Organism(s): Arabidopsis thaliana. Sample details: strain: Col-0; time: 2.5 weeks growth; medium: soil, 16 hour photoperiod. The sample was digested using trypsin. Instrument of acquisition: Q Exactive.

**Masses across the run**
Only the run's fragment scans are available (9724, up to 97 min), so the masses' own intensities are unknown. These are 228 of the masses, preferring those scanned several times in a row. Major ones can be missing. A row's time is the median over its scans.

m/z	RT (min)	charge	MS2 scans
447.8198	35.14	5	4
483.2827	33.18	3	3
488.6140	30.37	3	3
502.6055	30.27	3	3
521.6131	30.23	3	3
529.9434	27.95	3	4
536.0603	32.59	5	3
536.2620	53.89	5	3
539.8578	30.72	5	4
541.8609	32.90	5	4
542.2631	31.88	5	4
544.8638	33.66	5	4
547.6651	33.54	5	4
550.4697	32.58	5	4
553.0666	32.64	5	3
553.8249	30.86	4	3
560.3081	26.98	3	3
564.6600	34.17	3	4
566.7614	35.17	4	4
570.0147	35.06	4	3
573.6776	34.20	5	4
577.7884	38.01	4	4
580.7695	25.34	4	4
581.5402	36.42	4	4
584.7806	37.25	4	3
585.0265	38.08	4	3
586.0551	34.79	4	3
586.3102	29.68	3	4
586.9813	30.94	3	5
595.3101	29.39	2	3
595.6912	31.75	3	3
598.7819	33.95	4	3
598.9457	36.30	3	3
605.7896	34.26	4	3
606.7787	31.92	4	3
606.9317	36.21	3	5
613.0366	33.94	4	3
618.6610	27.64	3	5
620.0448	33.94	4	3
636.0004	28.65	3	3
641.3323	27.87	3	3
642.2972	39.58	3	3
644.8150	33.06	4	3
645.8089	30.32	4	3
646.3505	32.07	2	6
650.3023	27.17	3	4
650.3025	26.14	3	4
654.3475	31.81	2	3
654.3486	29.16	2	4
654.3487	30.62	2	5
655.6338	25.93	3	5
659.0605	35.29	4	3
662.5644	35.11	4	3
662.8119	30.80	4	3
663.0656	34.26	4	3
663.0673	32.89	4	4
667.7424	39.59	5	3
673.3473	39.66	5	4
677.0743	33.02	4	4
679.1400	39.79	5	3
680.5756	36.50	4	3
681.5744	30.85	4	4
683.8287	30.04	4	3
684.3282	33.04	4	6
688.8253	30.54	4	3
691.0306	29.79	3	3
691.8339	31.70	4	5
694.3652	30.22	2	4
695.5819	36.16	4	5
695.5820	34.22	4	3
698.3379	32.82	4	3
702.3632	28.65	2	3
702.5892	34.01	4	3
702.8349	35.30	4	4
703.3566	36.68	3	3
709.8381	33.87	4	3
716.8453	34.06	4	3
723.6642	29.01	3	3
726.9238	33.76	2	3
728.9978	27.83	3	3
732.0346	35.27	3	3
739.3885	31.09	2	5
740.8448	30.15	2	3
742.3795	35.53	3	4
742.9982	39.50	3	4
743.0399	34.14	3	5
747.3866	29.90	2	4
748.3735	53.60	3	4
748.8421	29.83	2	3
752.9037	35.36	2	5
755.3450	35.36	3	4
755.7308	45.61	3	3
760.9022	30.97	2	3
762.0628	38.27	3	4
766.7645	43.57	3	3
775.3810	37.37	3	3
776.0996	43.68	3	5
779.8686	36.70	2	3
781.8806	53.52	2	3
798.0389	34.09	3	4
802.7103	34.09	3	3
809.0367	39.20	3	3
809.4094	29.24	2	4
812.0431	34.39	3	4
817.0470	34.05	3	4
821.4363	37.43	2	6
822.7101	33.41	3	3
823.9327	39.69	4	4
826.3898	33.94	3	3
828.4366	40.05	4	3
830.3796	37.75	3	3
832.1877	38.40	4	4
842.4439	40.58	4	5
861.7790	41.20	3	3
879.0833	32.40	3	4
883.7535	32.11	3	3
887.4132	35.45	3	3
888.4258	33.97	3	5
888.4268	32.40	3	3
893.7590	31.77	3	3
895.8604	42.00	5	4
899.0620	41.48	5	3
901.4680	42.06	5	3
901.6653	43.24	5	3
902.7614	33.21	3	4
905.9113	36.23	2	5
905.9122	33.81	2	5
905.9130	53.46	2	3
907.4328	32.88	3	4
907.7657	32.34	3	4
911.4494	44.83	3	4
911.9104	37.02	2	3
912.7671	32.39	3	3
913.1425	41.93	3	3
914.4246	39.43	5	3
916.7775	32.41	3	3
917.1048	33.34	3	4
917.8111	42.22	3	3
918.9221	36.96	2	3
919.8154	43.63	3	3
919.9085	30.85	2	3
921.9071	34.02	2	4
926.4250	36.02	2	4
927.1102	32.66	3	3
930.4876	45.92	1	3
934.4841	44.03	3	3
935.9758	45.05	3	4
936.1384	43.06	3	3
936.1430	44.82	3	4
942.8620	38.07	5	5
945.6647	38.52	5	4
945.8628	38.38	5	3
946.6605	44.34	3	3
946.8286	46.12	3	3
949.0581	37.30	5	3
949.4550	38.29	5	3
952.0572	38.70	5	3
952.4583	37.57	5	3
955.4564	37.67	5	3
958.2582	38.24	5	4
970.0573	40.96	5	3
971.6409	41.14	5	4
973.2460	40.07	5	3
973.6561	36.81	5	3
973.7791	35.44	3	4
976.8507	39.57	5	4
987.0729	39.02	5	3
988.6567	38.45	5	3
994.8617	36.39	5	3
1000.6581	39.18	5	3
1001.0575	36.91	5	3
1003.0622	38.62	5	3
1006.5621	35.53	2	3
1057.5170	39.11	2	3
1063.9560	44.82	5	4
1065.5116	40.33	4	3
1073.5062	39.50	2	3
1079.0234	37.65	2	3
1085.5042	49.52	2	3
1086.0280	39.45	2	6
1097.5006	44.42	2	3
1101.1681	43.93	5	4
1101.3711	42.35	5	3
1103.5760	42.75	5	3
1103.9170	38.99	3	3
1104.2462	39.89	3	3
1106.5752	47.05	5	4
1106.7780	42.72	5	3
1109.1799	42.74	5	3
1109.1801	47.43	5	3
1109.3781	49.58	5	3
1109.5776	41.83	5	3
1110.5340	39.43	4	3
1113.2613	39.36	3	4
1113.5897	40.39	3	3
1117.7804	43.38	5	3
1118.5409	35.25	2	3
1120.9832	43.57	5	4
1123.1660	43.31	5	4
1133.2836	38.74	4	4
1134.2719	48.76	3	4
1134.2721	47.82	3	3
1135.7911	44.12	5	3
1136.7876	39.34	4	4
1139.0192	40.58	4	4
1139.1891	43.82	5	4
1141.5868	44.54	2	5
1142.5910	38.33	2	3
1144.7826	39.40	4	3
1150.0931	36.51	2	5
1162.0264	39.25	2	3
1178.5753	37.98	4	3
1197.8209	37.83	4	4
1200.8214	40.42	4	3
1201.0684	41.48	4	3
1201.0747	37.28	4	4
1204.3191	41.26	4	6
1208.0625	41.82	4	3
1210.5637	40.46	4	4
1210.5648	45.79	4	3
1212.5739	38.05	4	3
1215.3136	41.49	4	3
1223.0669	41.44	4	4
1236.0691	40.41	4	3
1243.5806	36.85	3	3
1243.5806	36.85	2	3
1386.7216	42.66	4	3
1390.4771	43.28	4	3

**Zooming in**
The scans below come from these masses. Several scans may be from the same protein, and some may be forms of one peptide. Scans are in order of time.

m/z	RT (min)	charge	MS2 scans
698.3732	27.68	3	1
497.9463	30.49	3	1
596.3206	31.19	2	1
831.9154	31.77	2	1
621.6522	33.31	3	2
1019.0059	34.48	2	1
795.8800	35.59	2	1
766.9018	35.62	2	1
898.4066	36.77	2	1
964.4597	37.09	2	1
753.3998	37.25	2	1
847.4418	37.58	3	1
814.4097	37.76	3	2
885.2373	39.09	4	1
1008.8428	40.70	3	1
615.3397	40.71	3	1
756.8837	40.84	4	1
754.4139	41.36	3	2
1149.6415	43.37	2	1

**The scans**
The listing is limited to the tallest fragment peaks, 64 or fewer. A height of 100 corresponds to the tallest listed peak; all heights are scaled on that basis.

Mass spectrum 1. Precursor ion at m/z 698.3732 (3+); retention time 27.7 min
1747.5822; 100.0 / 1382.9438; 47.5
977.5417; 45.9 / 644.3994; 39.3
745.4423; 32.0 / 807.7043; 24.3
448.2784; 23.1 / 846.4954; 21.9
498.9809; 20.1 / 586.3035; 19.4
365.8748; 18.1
Ion assignments: y(4) = 448.2784, y(6) = 644.3994, y(7) = 745.4423, y(8) = 846.4954, y(9) = 977.5417
Ranked matches:
- KVQSVGEKMEMTTPVITSK, probability 0.90
Source protein: Heme-binding-like protein At3g10130, chloroplastic (At3g10130, Q9SR77)

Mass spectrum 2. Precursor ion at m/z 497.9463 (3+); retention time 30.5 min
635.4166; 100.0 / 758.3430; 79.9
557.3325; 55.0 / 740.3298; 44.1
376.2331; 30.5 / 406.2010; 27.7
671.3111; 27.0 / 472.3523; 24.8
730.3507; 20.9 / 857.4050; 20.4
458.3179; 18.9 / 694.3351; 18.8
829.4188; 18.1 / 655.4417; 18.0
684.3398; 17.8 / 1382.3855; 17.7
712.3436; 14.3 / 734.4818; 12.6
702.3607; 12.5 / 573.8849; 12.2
Ion assignments: y(4) = 472.3523, y(5) = 635.4166, y(6) = 734.4818, b(7) = 671.3111, b(8) = 758.3430, b(9) = 857.4050, b(8)-H2O = 740.3298, a(8) = 730.3507, a(9) = 829.4188
Ranked matches:
- IS[Formyl]RGDGGSVYVLIK, probability 0.25
- [Formyl]-ISRGDGGSVYVLIK, probability 0.10
Positional isomers that this scan does not fully resolve.
Source protein: Probable plastid-lipid-associated protein 1, chloroplastic (PAP1, O81439), if the peptide is right

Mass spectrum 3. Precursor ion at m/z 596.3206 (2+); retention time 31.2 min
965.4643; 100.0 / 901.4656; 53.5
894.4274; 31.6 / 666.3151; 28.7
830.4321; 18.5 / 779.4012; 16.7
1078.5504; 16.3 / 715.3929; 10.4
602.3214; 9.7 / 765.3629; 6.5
Ion assignments: y(6) = 666.3151, y(7) = 779.4012, y(8) = 894.4274, y(9) = 965.4643, y(10) = 1078.5504, y(6)-CH4SO = 602.3214, y(8)-CH4SO = 830.4321, y(9)-CH4SO = 901.4656
Ranked matches:
- LLADLAM[Oxidation]ETAK, probability 0.99
Source protein: Heme-binding-like protein At3g10130, chloroplastic (At3g10130, Q9SR77)

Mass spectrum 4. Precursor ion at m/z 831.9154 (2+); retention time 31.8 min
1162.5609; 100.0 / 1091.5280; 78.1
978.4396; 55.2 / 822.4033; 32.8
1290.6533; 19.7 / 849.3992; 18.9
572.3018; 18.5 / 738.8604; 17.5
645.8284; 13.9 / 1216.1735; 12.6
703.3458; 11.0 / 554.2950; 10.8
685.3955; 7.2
Ion assignments: y(7) = 849.3992, y(8) = 978.4396, y(9) = 1091.5280, y(10) = 1162.5609, y(11) = 1290.6533, y(11)^2 = 645.8284, y(12)^2 = 703.3458, y(13)^2 = 738.8604, b(6) = 572.3018, b(7) = 685.3955, b(6)-H2O = 554.2950
Ranked matches:
- SVADKAIESVEETER, probability 0.99
Source protein: Probable plastid-lipid-associated protein 1, chloroplastic (PAP1, O81439)

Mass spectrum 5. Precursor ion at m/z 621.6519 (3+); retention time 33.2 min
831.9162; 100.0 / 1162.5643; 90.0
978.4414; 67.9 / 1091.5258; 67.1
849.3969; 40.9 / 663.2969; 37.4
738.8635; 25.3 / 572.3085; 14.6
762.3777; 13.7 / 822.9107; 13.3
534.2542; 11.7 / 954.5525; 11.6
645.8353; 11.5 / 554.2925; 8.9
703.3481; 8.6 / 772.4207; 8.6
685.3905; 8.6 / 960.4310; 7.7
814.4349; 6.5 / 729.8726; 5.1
Relative to scan 4, the neutral mass is about 200.12 Da heavier. Shared peaks include that scan's y(7), y(8), y(9), y(10), y(11)^2, y(12)^2 and y(13)^2. Moved by the same mass: that scan's b(6) to 772.4207 (b(8) here).
Ion assignments: y(4) = 534.2542, y(5) = 663.2969, y(7) = 849.3969, y(8) = 978.4414, y(9) = 1091.5258, y(10) = 1162.5643, y(11)^2 = 645.8353, y(12)^2 = 703.3481, y(13)^2 = 738.8635, y(15)^2 = 831.9162, b(8) = 772.4207, b(14)^2 = 729.8726, y(8)-H2O = 960.4310, y(15)-H2O^2 = 822.9107
Ranked matches:
- TVSVADKAIESVEETER, probability 0.99
Source protein: Probable plastid-lipid-associated protein 1, chloroplastic (PAP1, O81439)

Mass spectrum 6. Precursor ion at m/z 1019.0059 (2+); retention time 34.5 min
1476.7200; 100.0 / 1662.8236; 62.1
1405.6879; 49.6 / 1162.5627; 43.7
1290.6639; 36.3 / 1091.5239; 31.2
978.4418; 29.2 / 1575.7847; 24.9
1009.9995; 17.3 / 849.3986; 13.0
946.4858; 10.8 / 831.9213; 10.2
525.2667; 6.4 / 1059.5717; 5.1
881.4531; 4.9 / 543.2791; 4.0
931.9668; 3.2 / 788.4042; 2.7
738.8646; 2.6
Compared with scan 5, this peptide measures about 174.06 Da heavier. The peaks in common include scan 5's y(7), y(8), y(9), y(10), y(13)^2 and y(15)^2. Shifted by that mass: scan 5's b(8) to 946.4858 (b(10) here).
Ion assignments: y(7) = 849.3986, y(8) = 978.4418, y(9) = 1091.5239, y(10) = 1162.5627, y(11) = 1290.6639, y(12) = 1405.6879, y(13) = 1476.7200, y(13)^2 = 738.8646, y(14) = 1575.7847, y(14)^2 = 788.4042, y(15) = 1662.8236, y(15)^2 = 831.9213, y(16)^2 = 881.4531, y(17)^2 = 931.9668, b(10) = 946.4858, b(11) = 1059.5717, b(6)-H2O = 543.2791, precursor-H2O^2 = 1009.9995
Ranked matches:
- SSTVSVADKAIESVEETER, probability 0.99
Source protein: Probable plastid-lipid-associated protein 1, chloroplastic (PAP1, O81439)

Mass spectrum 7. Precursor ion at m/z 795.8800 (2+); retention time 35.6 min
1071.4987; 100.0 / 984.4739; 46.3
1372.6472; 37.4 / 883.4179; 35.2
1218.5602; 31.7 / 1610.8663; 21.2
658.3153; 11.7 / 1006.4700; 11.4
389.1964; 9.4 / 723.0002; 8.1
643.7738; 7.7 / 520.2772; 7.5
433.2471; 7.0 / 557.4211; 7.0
Ion assignments: y(4) = 433.2471, y(5) = 520.2772, y(8) = 883.4179, y(9) = 984.4739, y(11) = 1218.5602, y(12)^2 = 658.3153, y(13) = 1372.6472, b(10) = 1071.4987
Ranked matches:
- FAGPFSTTS[Formyl]FSTNAK, probability 0.50
- FAGPFSTT[Formyl]SFSTNAK, probability 0.30
- FAGPFSTTSFS[Formyl]TNAK, probability 0.05
Positional isomers that this scan does not fully resolve.
Source protein: Probable plastid-lipid-associated protein 1, chloroplastic (PAP1, O81439)

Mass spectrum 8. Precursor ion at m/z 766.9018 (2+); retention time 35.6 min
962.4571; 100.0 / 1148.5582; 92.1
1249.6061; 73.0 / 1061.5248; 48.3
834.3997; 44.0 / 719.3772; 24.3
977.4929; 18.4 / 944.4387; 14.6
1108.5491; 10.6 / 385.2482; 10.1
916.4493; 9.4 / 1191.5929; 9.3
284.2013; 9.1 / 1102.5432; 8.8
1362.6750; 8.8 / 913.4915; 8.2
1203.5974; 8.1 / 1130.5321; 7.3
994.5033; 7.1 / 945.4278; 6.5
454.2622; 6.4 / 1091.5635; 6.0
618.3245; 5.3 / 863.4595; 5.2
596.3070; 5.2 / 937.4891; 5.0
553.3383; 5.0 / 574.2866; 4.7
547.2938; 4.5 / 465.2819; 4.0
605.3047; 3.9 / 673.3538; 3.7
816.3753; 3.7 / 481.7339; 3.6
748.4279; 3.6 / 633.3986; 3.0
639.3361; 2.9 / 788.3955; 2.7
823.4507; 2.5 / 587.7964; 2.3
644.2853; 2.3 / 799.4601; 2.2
Ion assignments: y(5) = 547.2938, y(6) = 618.3245, y(7) = 719.3772, y(8) = 834.3997, y(9) = 962.4571, y(9)^2 = 481.7339, y(10) = 1061.5248, y(11) = 1148.5582, y(12) = 1249.6061, y(13) = 1362.6750, b(3) = 284.2013, b(4) = 385.2482, y(8)-H2O = 816.3753, y(9)-H2O = 944.4387, y(9)-NH3 = 945.4278, y(11)-H2O = 1130.5321, b(5)-H2O = 454.2622, b(6)-H2O = 553.3383
Ranked matches:
- GLLTSVQDTAS[Formyl]SVAR, probability 0.45
- GLLTSVQDTASS[Formyl]VAR, probability 0.45
Positional isomers that this scan does not fully resolve.
Source protein: Probable plastid-lipid-associated protein 1, chloroplastic (PAP1, O81439) (or a close relative)

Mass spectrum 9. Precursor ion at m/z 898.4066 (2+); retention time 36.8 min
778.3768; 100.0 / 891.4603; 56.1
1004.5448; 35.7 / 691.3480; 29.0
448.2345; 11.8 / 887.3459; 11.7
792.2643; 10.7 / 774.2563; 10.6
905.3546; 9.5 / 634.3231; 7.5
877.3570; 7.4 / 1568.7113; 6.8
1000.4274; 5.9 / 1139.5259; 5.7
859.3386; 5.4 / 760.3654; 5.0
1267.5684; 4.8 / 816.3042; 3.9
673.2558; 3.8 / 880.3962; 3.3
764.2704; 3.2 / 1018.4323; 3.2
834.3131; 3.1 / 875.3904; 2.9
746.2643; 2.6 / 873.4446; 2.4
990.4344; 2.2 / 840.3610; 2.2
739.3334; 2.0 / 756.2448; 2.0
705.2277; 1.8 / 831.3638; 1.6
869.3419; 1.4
Ion assignments: y(6) = 778.3768, y(7) = 891.4603, b(8) = 905.3546, b(9) = 1018.4323, y(6)-H2O = 760.3654, y(7)-H2O = 873.4446, b(8)-H2O = 887.3459, b(9)-H2O = 1000.4274, a(8) = 877.3570, a(9) = 990.4344
Ranked matches:
- DATGWDQMLDM[Oxidation]VELR, probability 0.60
Source protein: hypothetical protein (AT9943_LOCUS7898, A0A7G2EBP6), if the peptide is right

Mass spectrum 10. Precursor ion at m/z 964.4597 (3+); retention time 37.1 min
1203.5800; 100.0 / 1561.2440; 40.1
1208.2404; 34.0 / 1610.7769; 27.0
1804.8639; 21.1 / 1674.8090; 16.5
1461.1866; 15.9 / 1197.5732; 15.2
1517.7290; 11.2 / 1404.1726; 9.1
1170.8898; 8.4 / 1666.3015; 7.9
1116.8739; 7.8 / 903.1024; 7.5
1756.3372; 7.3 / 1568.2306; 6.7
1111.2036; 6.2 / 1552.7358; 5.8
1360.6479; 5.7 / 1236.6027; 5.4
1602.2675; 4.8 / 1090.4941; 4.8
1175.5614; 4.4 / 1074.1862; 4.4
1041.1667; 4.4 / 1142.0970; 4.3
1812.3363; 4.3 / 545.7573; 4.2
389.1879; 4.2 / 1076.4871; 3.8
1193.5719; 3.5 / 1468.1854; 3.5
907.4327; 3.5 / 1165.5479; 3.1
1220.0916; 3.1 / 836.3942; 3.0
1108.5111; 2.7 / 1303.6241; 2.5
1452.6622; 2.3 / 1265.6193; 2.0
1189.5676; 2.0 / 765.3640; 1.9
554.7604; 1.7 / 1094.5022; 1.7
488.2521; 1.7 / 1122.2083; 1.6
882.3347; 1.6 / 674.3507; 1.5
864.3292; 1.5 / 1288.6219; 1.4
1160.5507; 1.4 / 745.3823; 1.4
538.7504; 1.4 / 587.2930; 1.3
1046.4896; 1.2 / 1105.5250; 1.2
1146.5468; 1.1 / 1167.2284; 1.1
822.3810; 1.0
Ion assignments: y(24)^2 = 1236.6027, y(26)^2 = 1360.6479, y(26)^3 = 907.4327, b(12) = 1265.6193, b(22)^2 = 1108.5111, y(14)-NH3 = 1452.6622, b(13)-NH3^2 = 674.3507, b(16)-H2O = 1517.7290
Ranked matches:
- GITFM[Oxidation]TSRQGLGVGGGTPYGFDVGQSER as its M+1 isotope, probability 0.30
- VAC[Carbamidomethyl]TC[Carbamidomethyl]SGRPGSTKC[Carbamidomethyl]ARHGFVVPSDER, probability 0.20
- GITFM[Oxidation]TSRQGLGVGGGTPYGFDVGQ[Deamidated]SER, probability 0.05
Source protein: Peptidyl-prolyl cis-trans isomerase FKBP16-4, chloroplastic (FKBP16-4, Q9SR70), if the peptide is right

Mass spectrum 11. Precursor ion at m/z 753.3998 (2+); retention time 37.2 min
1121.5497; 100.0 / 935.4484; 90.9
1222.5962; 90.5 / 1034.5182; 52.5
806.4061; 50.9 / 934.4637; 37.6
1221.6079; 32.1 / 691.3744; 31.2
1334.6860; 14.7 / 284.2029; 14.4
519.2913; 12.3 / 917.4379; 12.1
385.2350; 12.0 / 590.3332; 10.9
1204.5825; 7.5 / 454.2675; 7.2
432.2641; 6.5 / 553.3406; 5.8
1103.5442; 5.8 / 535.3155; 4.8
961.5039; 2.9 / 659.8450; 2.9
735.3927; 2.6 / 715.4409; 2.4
Ion assignments: y(5) = 519.2913, y(6) = 590.3332, y(7) = 691.3744, y(8) = 806.4061, y(9) = 935.4484, y(10) = 1034.5182, y(11) = 1121.5497, y(12) = 1222.5962, y(9)-H2O = 917.4379, y(11)-H2O = 1103.5442, y(12)-H2O = 1204.5825, b(5)-H2O = 454.2675, b(6)-H2O = 553.3406
Ranked matches:
- GLLTSVQ[Deamidated]DTASSVAR, probability 0.99
Source protein: Probable plastid-lipid-associated protein 1, chloroplastic (PAP1, O81439) (or a close relative)

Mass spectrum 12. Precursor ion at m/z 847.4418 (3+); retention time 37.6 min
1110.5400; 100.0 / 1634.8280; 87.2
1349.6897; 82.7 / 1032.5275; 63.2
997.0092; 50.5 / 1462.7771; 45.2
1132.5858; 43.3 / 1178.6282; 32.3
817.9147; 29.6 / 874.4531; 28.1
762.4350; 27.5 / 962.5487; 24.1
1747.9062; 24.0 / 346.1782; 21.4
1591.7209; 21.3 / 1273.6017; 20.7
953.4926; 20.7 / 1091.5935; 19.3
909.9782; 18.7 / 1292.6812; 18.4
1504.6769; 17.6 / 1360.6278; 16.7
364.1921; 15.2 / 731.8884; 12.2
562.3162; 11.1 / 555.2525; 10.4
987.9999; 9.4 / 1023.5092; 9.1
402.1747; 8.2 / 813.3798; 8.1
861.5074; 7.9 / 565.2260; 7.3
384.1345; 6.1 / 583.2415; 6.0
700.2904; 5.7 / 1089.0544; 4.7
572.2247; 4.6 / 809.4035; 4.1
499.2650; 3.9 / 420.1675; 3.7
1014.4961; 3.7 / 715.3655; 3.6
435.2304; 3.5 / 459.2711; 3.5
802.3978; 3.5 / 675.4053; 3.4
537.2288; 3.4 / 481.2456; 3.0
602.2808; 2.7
Ion assignments: y(4) = 562.3162, y(5) = 675.4053, y(6) = 762.4350, y(7) = 861.5074, y(8) = 962.5487, y(9) = 1091.5935, y(10) = 1178.6282, y(11) = 1292.6812, y(12) = 1349.6897, y(13) = 1462.7771, y(13)^2 = 731.8884, y(15) = 1634.8280, y(15)^2 = 817.9147, y(16) = 1747.9062, y(16)^2 = 874.4531, y(17)^2 = 909.9782, y(18)^2 = 953.4926, y(19)^2 = 997.0092, y(20)^2 = 1032.5275, y(22)^2 = 1132.5858, b(3) = 364.1921, y(15)-NH3^2 = 809.4035, y(19)-H2O^2 = 987.9999, b(3)-H2O = 346.1782
Ranked matches:
- LYSIASSALGDLGNSETVSLC[Carbamidomethyl]VKR, probability 0.99
Source protein: Ferredoxin--NADP reductase, leaf isozyme 2, chloroplastic (LFNR2, Q8W493)

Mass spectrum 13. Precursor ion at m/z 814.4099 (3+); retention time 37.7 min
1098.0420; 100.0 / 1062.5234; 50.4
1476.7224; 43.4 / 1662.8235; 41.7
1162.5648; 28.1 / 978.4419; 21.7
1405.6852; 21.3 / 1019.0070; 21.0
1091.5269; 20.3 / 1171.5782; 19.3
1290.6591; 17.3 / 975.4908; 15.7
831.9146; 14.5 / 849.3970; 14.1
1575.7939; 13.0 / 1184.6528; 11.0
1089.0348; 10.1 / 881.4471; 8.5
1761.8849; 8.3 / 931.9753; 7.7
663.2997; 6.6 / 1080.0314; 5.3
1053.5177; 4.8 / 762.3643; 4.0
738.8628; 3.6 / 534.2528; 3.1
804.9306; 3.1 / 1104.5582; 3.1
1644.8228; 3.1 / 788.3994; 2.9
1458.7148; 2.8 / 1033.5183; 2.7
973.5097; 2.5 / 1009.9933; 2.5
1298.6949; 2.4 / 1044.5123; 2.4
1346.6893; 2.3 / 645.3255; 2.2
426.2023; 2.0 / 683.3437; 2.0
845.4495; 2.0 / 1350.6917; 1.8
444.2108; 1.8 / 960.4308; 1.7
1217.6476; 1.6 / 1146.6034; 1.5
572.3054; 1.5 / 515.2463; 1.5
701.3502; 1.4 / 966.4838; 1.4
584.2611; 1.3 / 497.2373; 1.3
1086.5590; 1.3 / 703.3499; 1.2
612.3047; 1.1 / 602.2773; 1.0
Relative to scan 6, this peptide measures about 404.21 Da heavier. Recurring here: scan 6's y(13), y(13)^2, y(14), y(14)^2, y(15), y(15)^2, y(16)^2 and y(17)^2. Shifted by that mass: scan 6's b(10) to 1350.6917 (b(14) here).
Ion assignments: y(4) = 534.2528, y(5) = 663.2997, y(6) = 762.3643, y(7) = 849.3970, y(8) = 978.4419, y(9) = 1091.5269, y(10) = 1162.5648, y(11) = 1290.6591, y(12) = 1405.6852, y(12)^2 = 703.3499, y(13) = 1476.7224, y(13)^2 = 738.8628, y(14) = 1575.7939, y(14)^2 = 788.3994, y(15) = 1662.8235, y(15)^2 = 831.9146, y(16) = 1761.8849, y(16)^2 = 881.4471, y(17)^2 = 931.9753, y(18)^2 = 975.4908, y(20)^2 = 1062.5234, y(21)^2 = 1098.0420, y(22)^2 = 1171.5782, b(14) = 1350.6917, b(20)^2 = 1019.0070, y(8)-H2O = 960.4308, y(13)-H2O = 1458.7148, y(15)-H2O = 1644.8228, y(18)-H2O^2 = 966.4838, y(20)-H2O^2 = 1053.5177, y(21)-H2O^2 = 1089.0348, b(20)-H2O^2 = 1009.9933
Ranked matches:
- VFASSSTVSVADKAIESVEETER, probability 0.99
Source protein: Probable plastid-lipid-associated protein 1, chloroplastic (PAP1, O81439)

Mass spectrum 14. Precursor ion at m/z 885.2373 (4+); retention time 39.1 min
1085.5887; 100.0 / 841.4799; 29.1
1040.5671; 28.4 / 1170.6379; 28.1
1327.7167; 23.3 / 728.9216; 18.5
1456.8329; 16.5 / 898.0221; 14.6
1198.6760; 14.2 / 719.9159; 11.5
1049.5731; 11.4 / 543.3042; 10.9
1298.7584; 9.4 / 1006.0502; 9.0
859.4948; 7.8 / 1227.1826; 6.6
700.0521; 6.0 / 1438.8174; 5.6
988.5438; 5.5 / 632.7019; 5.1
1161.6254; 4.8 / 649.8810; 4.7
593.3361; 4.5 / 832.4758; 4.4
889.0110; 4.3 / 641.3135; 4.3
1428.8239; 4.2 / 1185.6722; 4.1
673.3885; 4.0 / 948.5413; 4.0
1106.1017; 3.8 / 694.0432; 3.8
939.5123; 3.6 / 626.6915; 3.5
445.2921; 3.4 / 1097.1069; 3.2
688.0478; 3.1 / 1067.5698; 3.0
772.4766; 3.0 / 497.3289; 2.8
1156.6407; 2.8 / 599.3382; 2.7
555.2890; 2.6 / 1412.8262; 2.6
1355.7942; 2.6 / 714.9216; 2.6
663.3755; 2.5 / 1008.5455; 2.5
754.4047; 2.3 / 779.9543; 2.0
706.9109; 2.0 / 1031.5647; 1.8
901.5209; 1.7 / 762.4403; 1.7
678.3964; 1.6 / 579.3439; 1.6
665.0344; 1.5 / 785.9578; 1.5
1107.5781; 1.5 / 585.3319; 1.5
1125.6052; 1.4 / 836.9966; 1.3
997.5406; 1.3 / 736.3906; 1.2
Ion assignments: y(6) = 673.3885, y(8) = 859.4948, y(9) = 988.5438, y(10) = 1085.5887, y(10)^2 = 543.3042, y(11) = 1198.6760, y(12) = 1327.7167, b(4) = 497.3289, b(6) = 772.4766, b(7) = 901.5209, b(10) = 1185.6722, b(10)^2 = 593.3361, b(11) = 1298.7584, b(11)^2 = 649.8810, b(12) = 1355.7942, b(12)^2 = 678.3964, b(13) = 1456.8329, b(13)^2 = 728.9216, b(15)^2 = 841.4799, b(16)^2 = 898.0221, b(17)^2 = 948.5413, b(17)^3 = 632.7019, b(18)^2 = 1006.0502, b(19)^2 = 1049.5731, b(19)^3 = 700.0521, b(20)^2 = 1106.1017, b(21)^2 = 1170.6379, b(22)^2 = 1227.1826, y(10)-H2O = 1067.5698, b(13)-H2O = 1438.8174, b(13)-H2O^2 = 719.9159, b(15)-H2O^2 = 832.4758, b(16)-H2O^2 = 889.0110, b(18)-NH3^2 = 997.5406, b(19)-H2O^2 = 1040.5671, b(20)-H2O^2 = 1097.1069, b(21)-H2O^2 = 1161.6254, int. PESVEV = 641.3135
Ranked matches:
- RVQIKFEQGVIGTPQLTDSIEIPESVEVLGQK, probability 0.99
Source protein: Probable plastid-lipid-associated protein 1, chloroplastic (PAP1, O81439)

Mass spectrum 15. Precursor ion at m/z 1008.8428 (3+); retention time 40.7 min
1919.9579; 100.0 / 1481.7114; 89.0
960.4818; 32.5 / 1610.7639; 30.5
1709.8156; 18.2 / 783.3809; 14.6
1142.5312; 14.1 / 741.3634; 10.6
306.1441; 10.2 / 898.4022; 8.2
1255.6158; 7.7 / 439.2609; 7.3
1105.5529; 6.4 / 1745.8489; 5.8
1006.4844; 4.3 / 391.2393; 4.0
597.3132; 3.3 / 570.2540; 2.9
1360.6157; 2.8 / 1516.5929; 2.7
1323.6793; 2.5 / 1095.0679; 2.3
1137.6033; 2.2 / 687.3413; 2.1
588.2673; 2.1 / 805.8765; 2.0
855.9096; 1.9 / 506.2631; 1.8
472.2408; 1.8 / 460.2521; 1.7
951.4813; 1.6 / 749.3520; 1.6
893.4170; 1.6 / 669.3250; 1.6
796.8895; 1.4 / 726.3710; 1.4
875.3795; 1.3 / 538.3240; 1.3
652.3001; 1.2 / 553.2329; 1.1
Ion assignments: y(4) = 460.2521, y(5) = 597.3132, y(7) = 783.3809, y(8) = 898.4022, y(10) = 1142.5312, y(11) = 1255.6158, y(13) = 1481.7114, y(13)^2 = 741.3634, y(14) = 1610.7639, y(14)^2 = 805.8765, y(15) = 1709.8156, y(17) = 1919.9579, y(17)^2 = 960.4818, y(20)^2 = 1095.0679, b(3) = 306.1441, b(5) = 506.2631, b(7) = 749.3520, b(9) = 893.4170, b(10) = 1006.4844, b(11) = 1105.5529, y(17)-H2O^2 = 951.4813, b(9)-H2O = 875.3795
Ranked matches:
- YAAISQDSGLVPIVEPEIMLDGEHGIDR, probability 0.99
Source protein: Fructose-bisphosphate aldolase 1, chloroplastic (FBA1, Q9SJU4)

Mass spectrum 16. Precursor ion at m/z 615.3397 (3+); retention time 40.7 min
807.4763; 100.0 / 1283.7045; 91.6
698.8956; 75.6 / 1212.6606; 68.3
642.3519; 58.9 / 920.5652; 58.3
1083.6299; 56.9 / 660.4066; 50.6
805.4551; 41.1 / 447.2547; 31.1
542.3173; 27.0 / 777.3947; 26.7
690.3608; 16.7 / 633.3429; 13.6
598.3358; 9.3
Ion assignments: y(6) = 660.4066, y(7) = 807.4763, y(8) = 920.5652, y(9) = 1083.6299, y(9)^2 = 542.3173, y(10) = 1212.6606, y(11) = 1283.7045, y(11)^2 = 642.3519, y(12)^2 = 698.8956, y(14)^2 = 805.4551, y(11)-H2O^2 = 633.3429
Ranked matches:
- SFNVLAEYLFGKNTIK, probability 0.99
Source protein: Heme-binding-like protein At3g10130, chloroplastic (At3g10130, Q9SR77)

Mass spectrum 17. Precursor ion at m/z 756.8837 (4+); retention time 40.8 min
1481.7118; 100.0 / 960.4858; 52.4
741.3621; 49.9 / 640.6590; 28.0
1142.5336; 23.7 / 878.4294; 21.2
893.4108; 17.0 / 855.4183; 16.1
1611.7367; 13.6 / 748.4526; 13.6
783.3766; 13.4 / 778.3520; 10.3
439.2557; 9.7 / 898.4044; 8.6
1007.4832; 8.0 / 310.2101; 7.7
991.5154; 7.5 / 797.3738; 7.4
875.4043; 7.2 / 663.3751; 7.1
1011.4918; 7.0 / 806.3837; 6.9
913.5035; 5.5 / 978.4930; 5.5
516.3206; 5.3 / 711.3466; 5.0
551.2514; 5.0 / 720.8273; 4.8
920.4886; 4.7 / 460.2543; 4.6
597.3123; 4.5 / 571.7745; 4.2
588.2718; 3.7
The same neutral mass as scan 15, in a different charge state and at about the same time. Shared peaks include scan 15's y(4), y(5), y(7), y(8), y(10), y(13), y(13)^2 and y(17)^2.
Ion assignments: y(4) = 460.2543, y(5) = 597.3123, y(7) = 783.3766, y(8) = 898.4044, y(9) = 1011.4918, y(10) = 1142.5336, y(10)^2 = 571.7745, y(13) = 1481.7118, y(13)^2 = 741.3621, y(15)^2 = 855.4183, y(17)^2 = 960.4858, y(17)^3 = 640.6590, b(9) = 893.4108, y(14)-NH3^2 = 797.3738, b(9)-H2O = 875.4043, int. PIVE = 439.2557
Ranked matches:
- YAAISQDSGLVPIVEPEIMLDGEHGIDR, probability 0.90
Source protein: Fructose-bisphosphate aldolase 1, chloroplastic (FBA1, Q9SJU4)

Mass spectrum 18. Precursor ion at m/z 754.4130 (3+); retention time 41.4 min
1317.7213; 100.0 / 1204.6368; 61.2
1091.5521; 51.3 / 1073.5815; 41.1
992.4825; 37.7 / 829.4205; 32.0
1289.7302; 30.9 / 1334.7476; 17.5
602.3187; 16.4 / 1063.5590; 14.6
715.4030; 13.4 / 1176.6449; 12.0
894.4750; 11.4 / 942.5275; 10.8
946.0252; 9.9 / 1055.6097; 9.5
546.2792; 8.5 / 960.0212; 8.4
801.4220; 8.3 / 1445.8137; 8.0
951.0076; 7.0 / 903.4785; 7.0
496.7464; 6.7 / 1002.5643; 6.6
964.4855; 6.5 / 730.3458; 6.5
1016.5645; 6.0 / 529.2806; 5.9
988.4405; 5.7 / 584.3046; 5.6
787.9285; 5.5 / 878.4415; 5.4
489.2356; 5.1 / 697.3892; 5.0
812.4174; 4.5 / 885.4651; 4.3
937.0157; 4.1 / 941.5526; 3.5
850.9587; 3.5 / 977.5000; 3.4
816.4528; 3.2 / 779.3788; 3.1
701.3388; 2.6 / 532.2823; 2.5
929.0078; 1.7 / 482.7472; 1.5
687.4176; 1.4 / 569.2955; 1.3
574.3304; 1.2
Ion assignments: b(5) = 529.2806, b(8) = 730.3458, b(9) = 829.4205, b(10) = 992.4825, b(10)^2 = 496.7464, b(11) = 1091.5521, b(11)^2 = 546.2792, b(12) = 1204.6368, b(13) = 1317.7213, b(14) = 1445.8137, b(15)^2 = 787.9285, b(16)^2 = 816.4528, b(18)^2 = 903.4785, b(19)^2 = 960.0212, b(20)^2 = 1016.5645, b(21)^2 = 1073.5815, b(17)-H2O^2 = 850.9587, b(18)-H2O^2 = 894.4750, b(19)-H2O^2 = 951.0076, a(9) = 801.4220, a(10) = 964.4855, a(11) = 1063.5590, a(12) = 1176.6449, a(13) = 1289.7302
Ranked matches:
- ISRGDGGSVYVLIKEGSSLLNP, probability 0.99
Source protein: Probable plastid-lipid-associated protein 1, chloroplastic (PAP1, O81439)

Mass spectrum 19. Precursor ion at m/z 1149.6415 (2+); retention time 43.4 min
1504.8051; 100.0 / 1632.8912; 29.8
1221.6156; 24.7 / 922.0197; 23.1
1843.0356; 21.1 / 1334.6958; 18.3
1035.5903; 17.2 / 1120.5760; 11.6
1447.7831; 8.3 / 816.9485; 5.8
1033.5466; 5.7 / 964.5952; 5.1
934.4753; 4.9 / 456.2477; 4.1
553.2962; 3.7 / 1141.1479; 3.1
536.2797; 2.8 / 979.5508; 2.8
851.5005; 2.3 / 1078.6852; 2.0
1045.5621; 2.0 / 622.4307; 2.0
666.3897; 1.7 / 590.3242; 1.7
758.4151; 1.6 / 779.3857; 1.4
Ion assignments: y(6) = 590.3242, y(9) = 934.4753, y(10) = 1033.5466, y(11) = 1120.5760, y(12) = 1221.6156, y(13) = 1334.6958, y(14) = 1447.7831, y(15) = 1504.8051, y(16) = 1632.8912, y(16)^2 = 816.9485, y(18) = 1843.0356, y(18)^2 = 922.0197, y(20)^2 = 1035.5903, b(4) = 456.2477, b(5) = 553.2962, b(6) = 666.3897, b(8) = 851.5005, b(9) = 964.5952, b(5)-NH3 = 536.2797, precursor-NH3^2 = 1141.1479, int. PIKGLL = 622.4307
Ranked matches:
- IDLNPIKGLLTSVQDTASSVAR, probability 0.99
Source protein: Probable plastid-lipid-associated protein 1, chloroplastic (PAP1, O81439)

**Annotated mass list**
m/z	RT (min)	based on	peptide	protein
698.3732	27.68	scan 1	KVQSVGEKMEMTTPVITSK	At3g10130
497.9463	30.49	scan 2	IS[Formyl]RGDGGSVYVLIK (only a guess)	PAP1, if the peptide is right
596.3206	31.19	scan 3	LLADLAM[Oxidation]ETAK	At3g10130
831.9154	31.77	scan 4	SVADKAIESVEETER	PAP1
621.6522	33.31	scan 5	TVSVADKAIESVEETER	PAP1
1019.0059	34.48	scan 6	SSTVSVADKAIESVEETER	PAP1
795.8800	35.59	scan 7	FAGPFSTTS[Formyl]FSTNAK (site uncertain)	PAP1
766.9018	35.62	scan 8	GLLTSVQDTAS[Formyl]SVAR (site uncertain)	PAP1 (or a close relative)
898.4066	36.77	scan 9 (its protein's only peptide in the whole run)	DATGWDQMLDM[Oxidation]VELR (uncertain)	hypothetical protein (A0A7G2EBP6), if the peptide is right (rests on one peptide)
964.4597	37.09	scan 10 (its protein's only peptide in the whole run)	GITFM[Oxidation]TSRQGLGVGGGTPYGFDVGQSER as its M+1 isotope (only a guess)	FKBP16-4, if the peptide is right (rests on one peptide)
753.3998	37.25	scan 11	GLLTSVQ[Deamidated]DTASSVAR	PAP1 (or a close relative)
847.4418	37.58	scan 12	LYSIASSALGDLGNSETVSLC[Carbamidomethyl]VKR	LFNR2
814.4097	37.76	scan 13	VFASSSTVSVADKAIESVEETER	PAP1
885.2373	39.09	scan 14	RVQIKFEQGVIGTPQLTDSIEIPESVEVLGQK	PAP1
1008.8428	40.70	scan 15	YAAISQDSGLVPIVEPEIMLDGEHGIDR	FBA1
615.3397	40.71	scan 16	SFNVLAEYLFGKNTIK	At3g10130
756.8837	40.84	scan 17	YAAISQDSGLVPIVEPEIMLDGEHGIDR	FBA1
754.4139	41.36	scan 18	ISRGDGGSVYVLIKEGSSLLNP	PAP1
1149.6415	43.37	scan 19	IDLNPIKGLLTSVQDTASSVAR	PAP1

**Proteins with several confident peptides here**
- Scans 1, 3 and 16: 3 peptides of Heme-binding-like protein At3g10130, chloroplastic (At3g10130, Q9SR77). These scans cover residues 81-91, 157-172 and 185-203 of its 309 residues.
- Scans 4, 5, 6, 7, 8, 11, 13, 14, 18 and 19: 9 peptides of Probable plastid-lipid-associated protein 1, chloroplastic (PAP1, O81439). These scans cover residues 71-93, 190-204, 212-265 and 297-318 of its 318 residues. 1 of the peptides could also come from a close relative. Scan 2 may belong here too.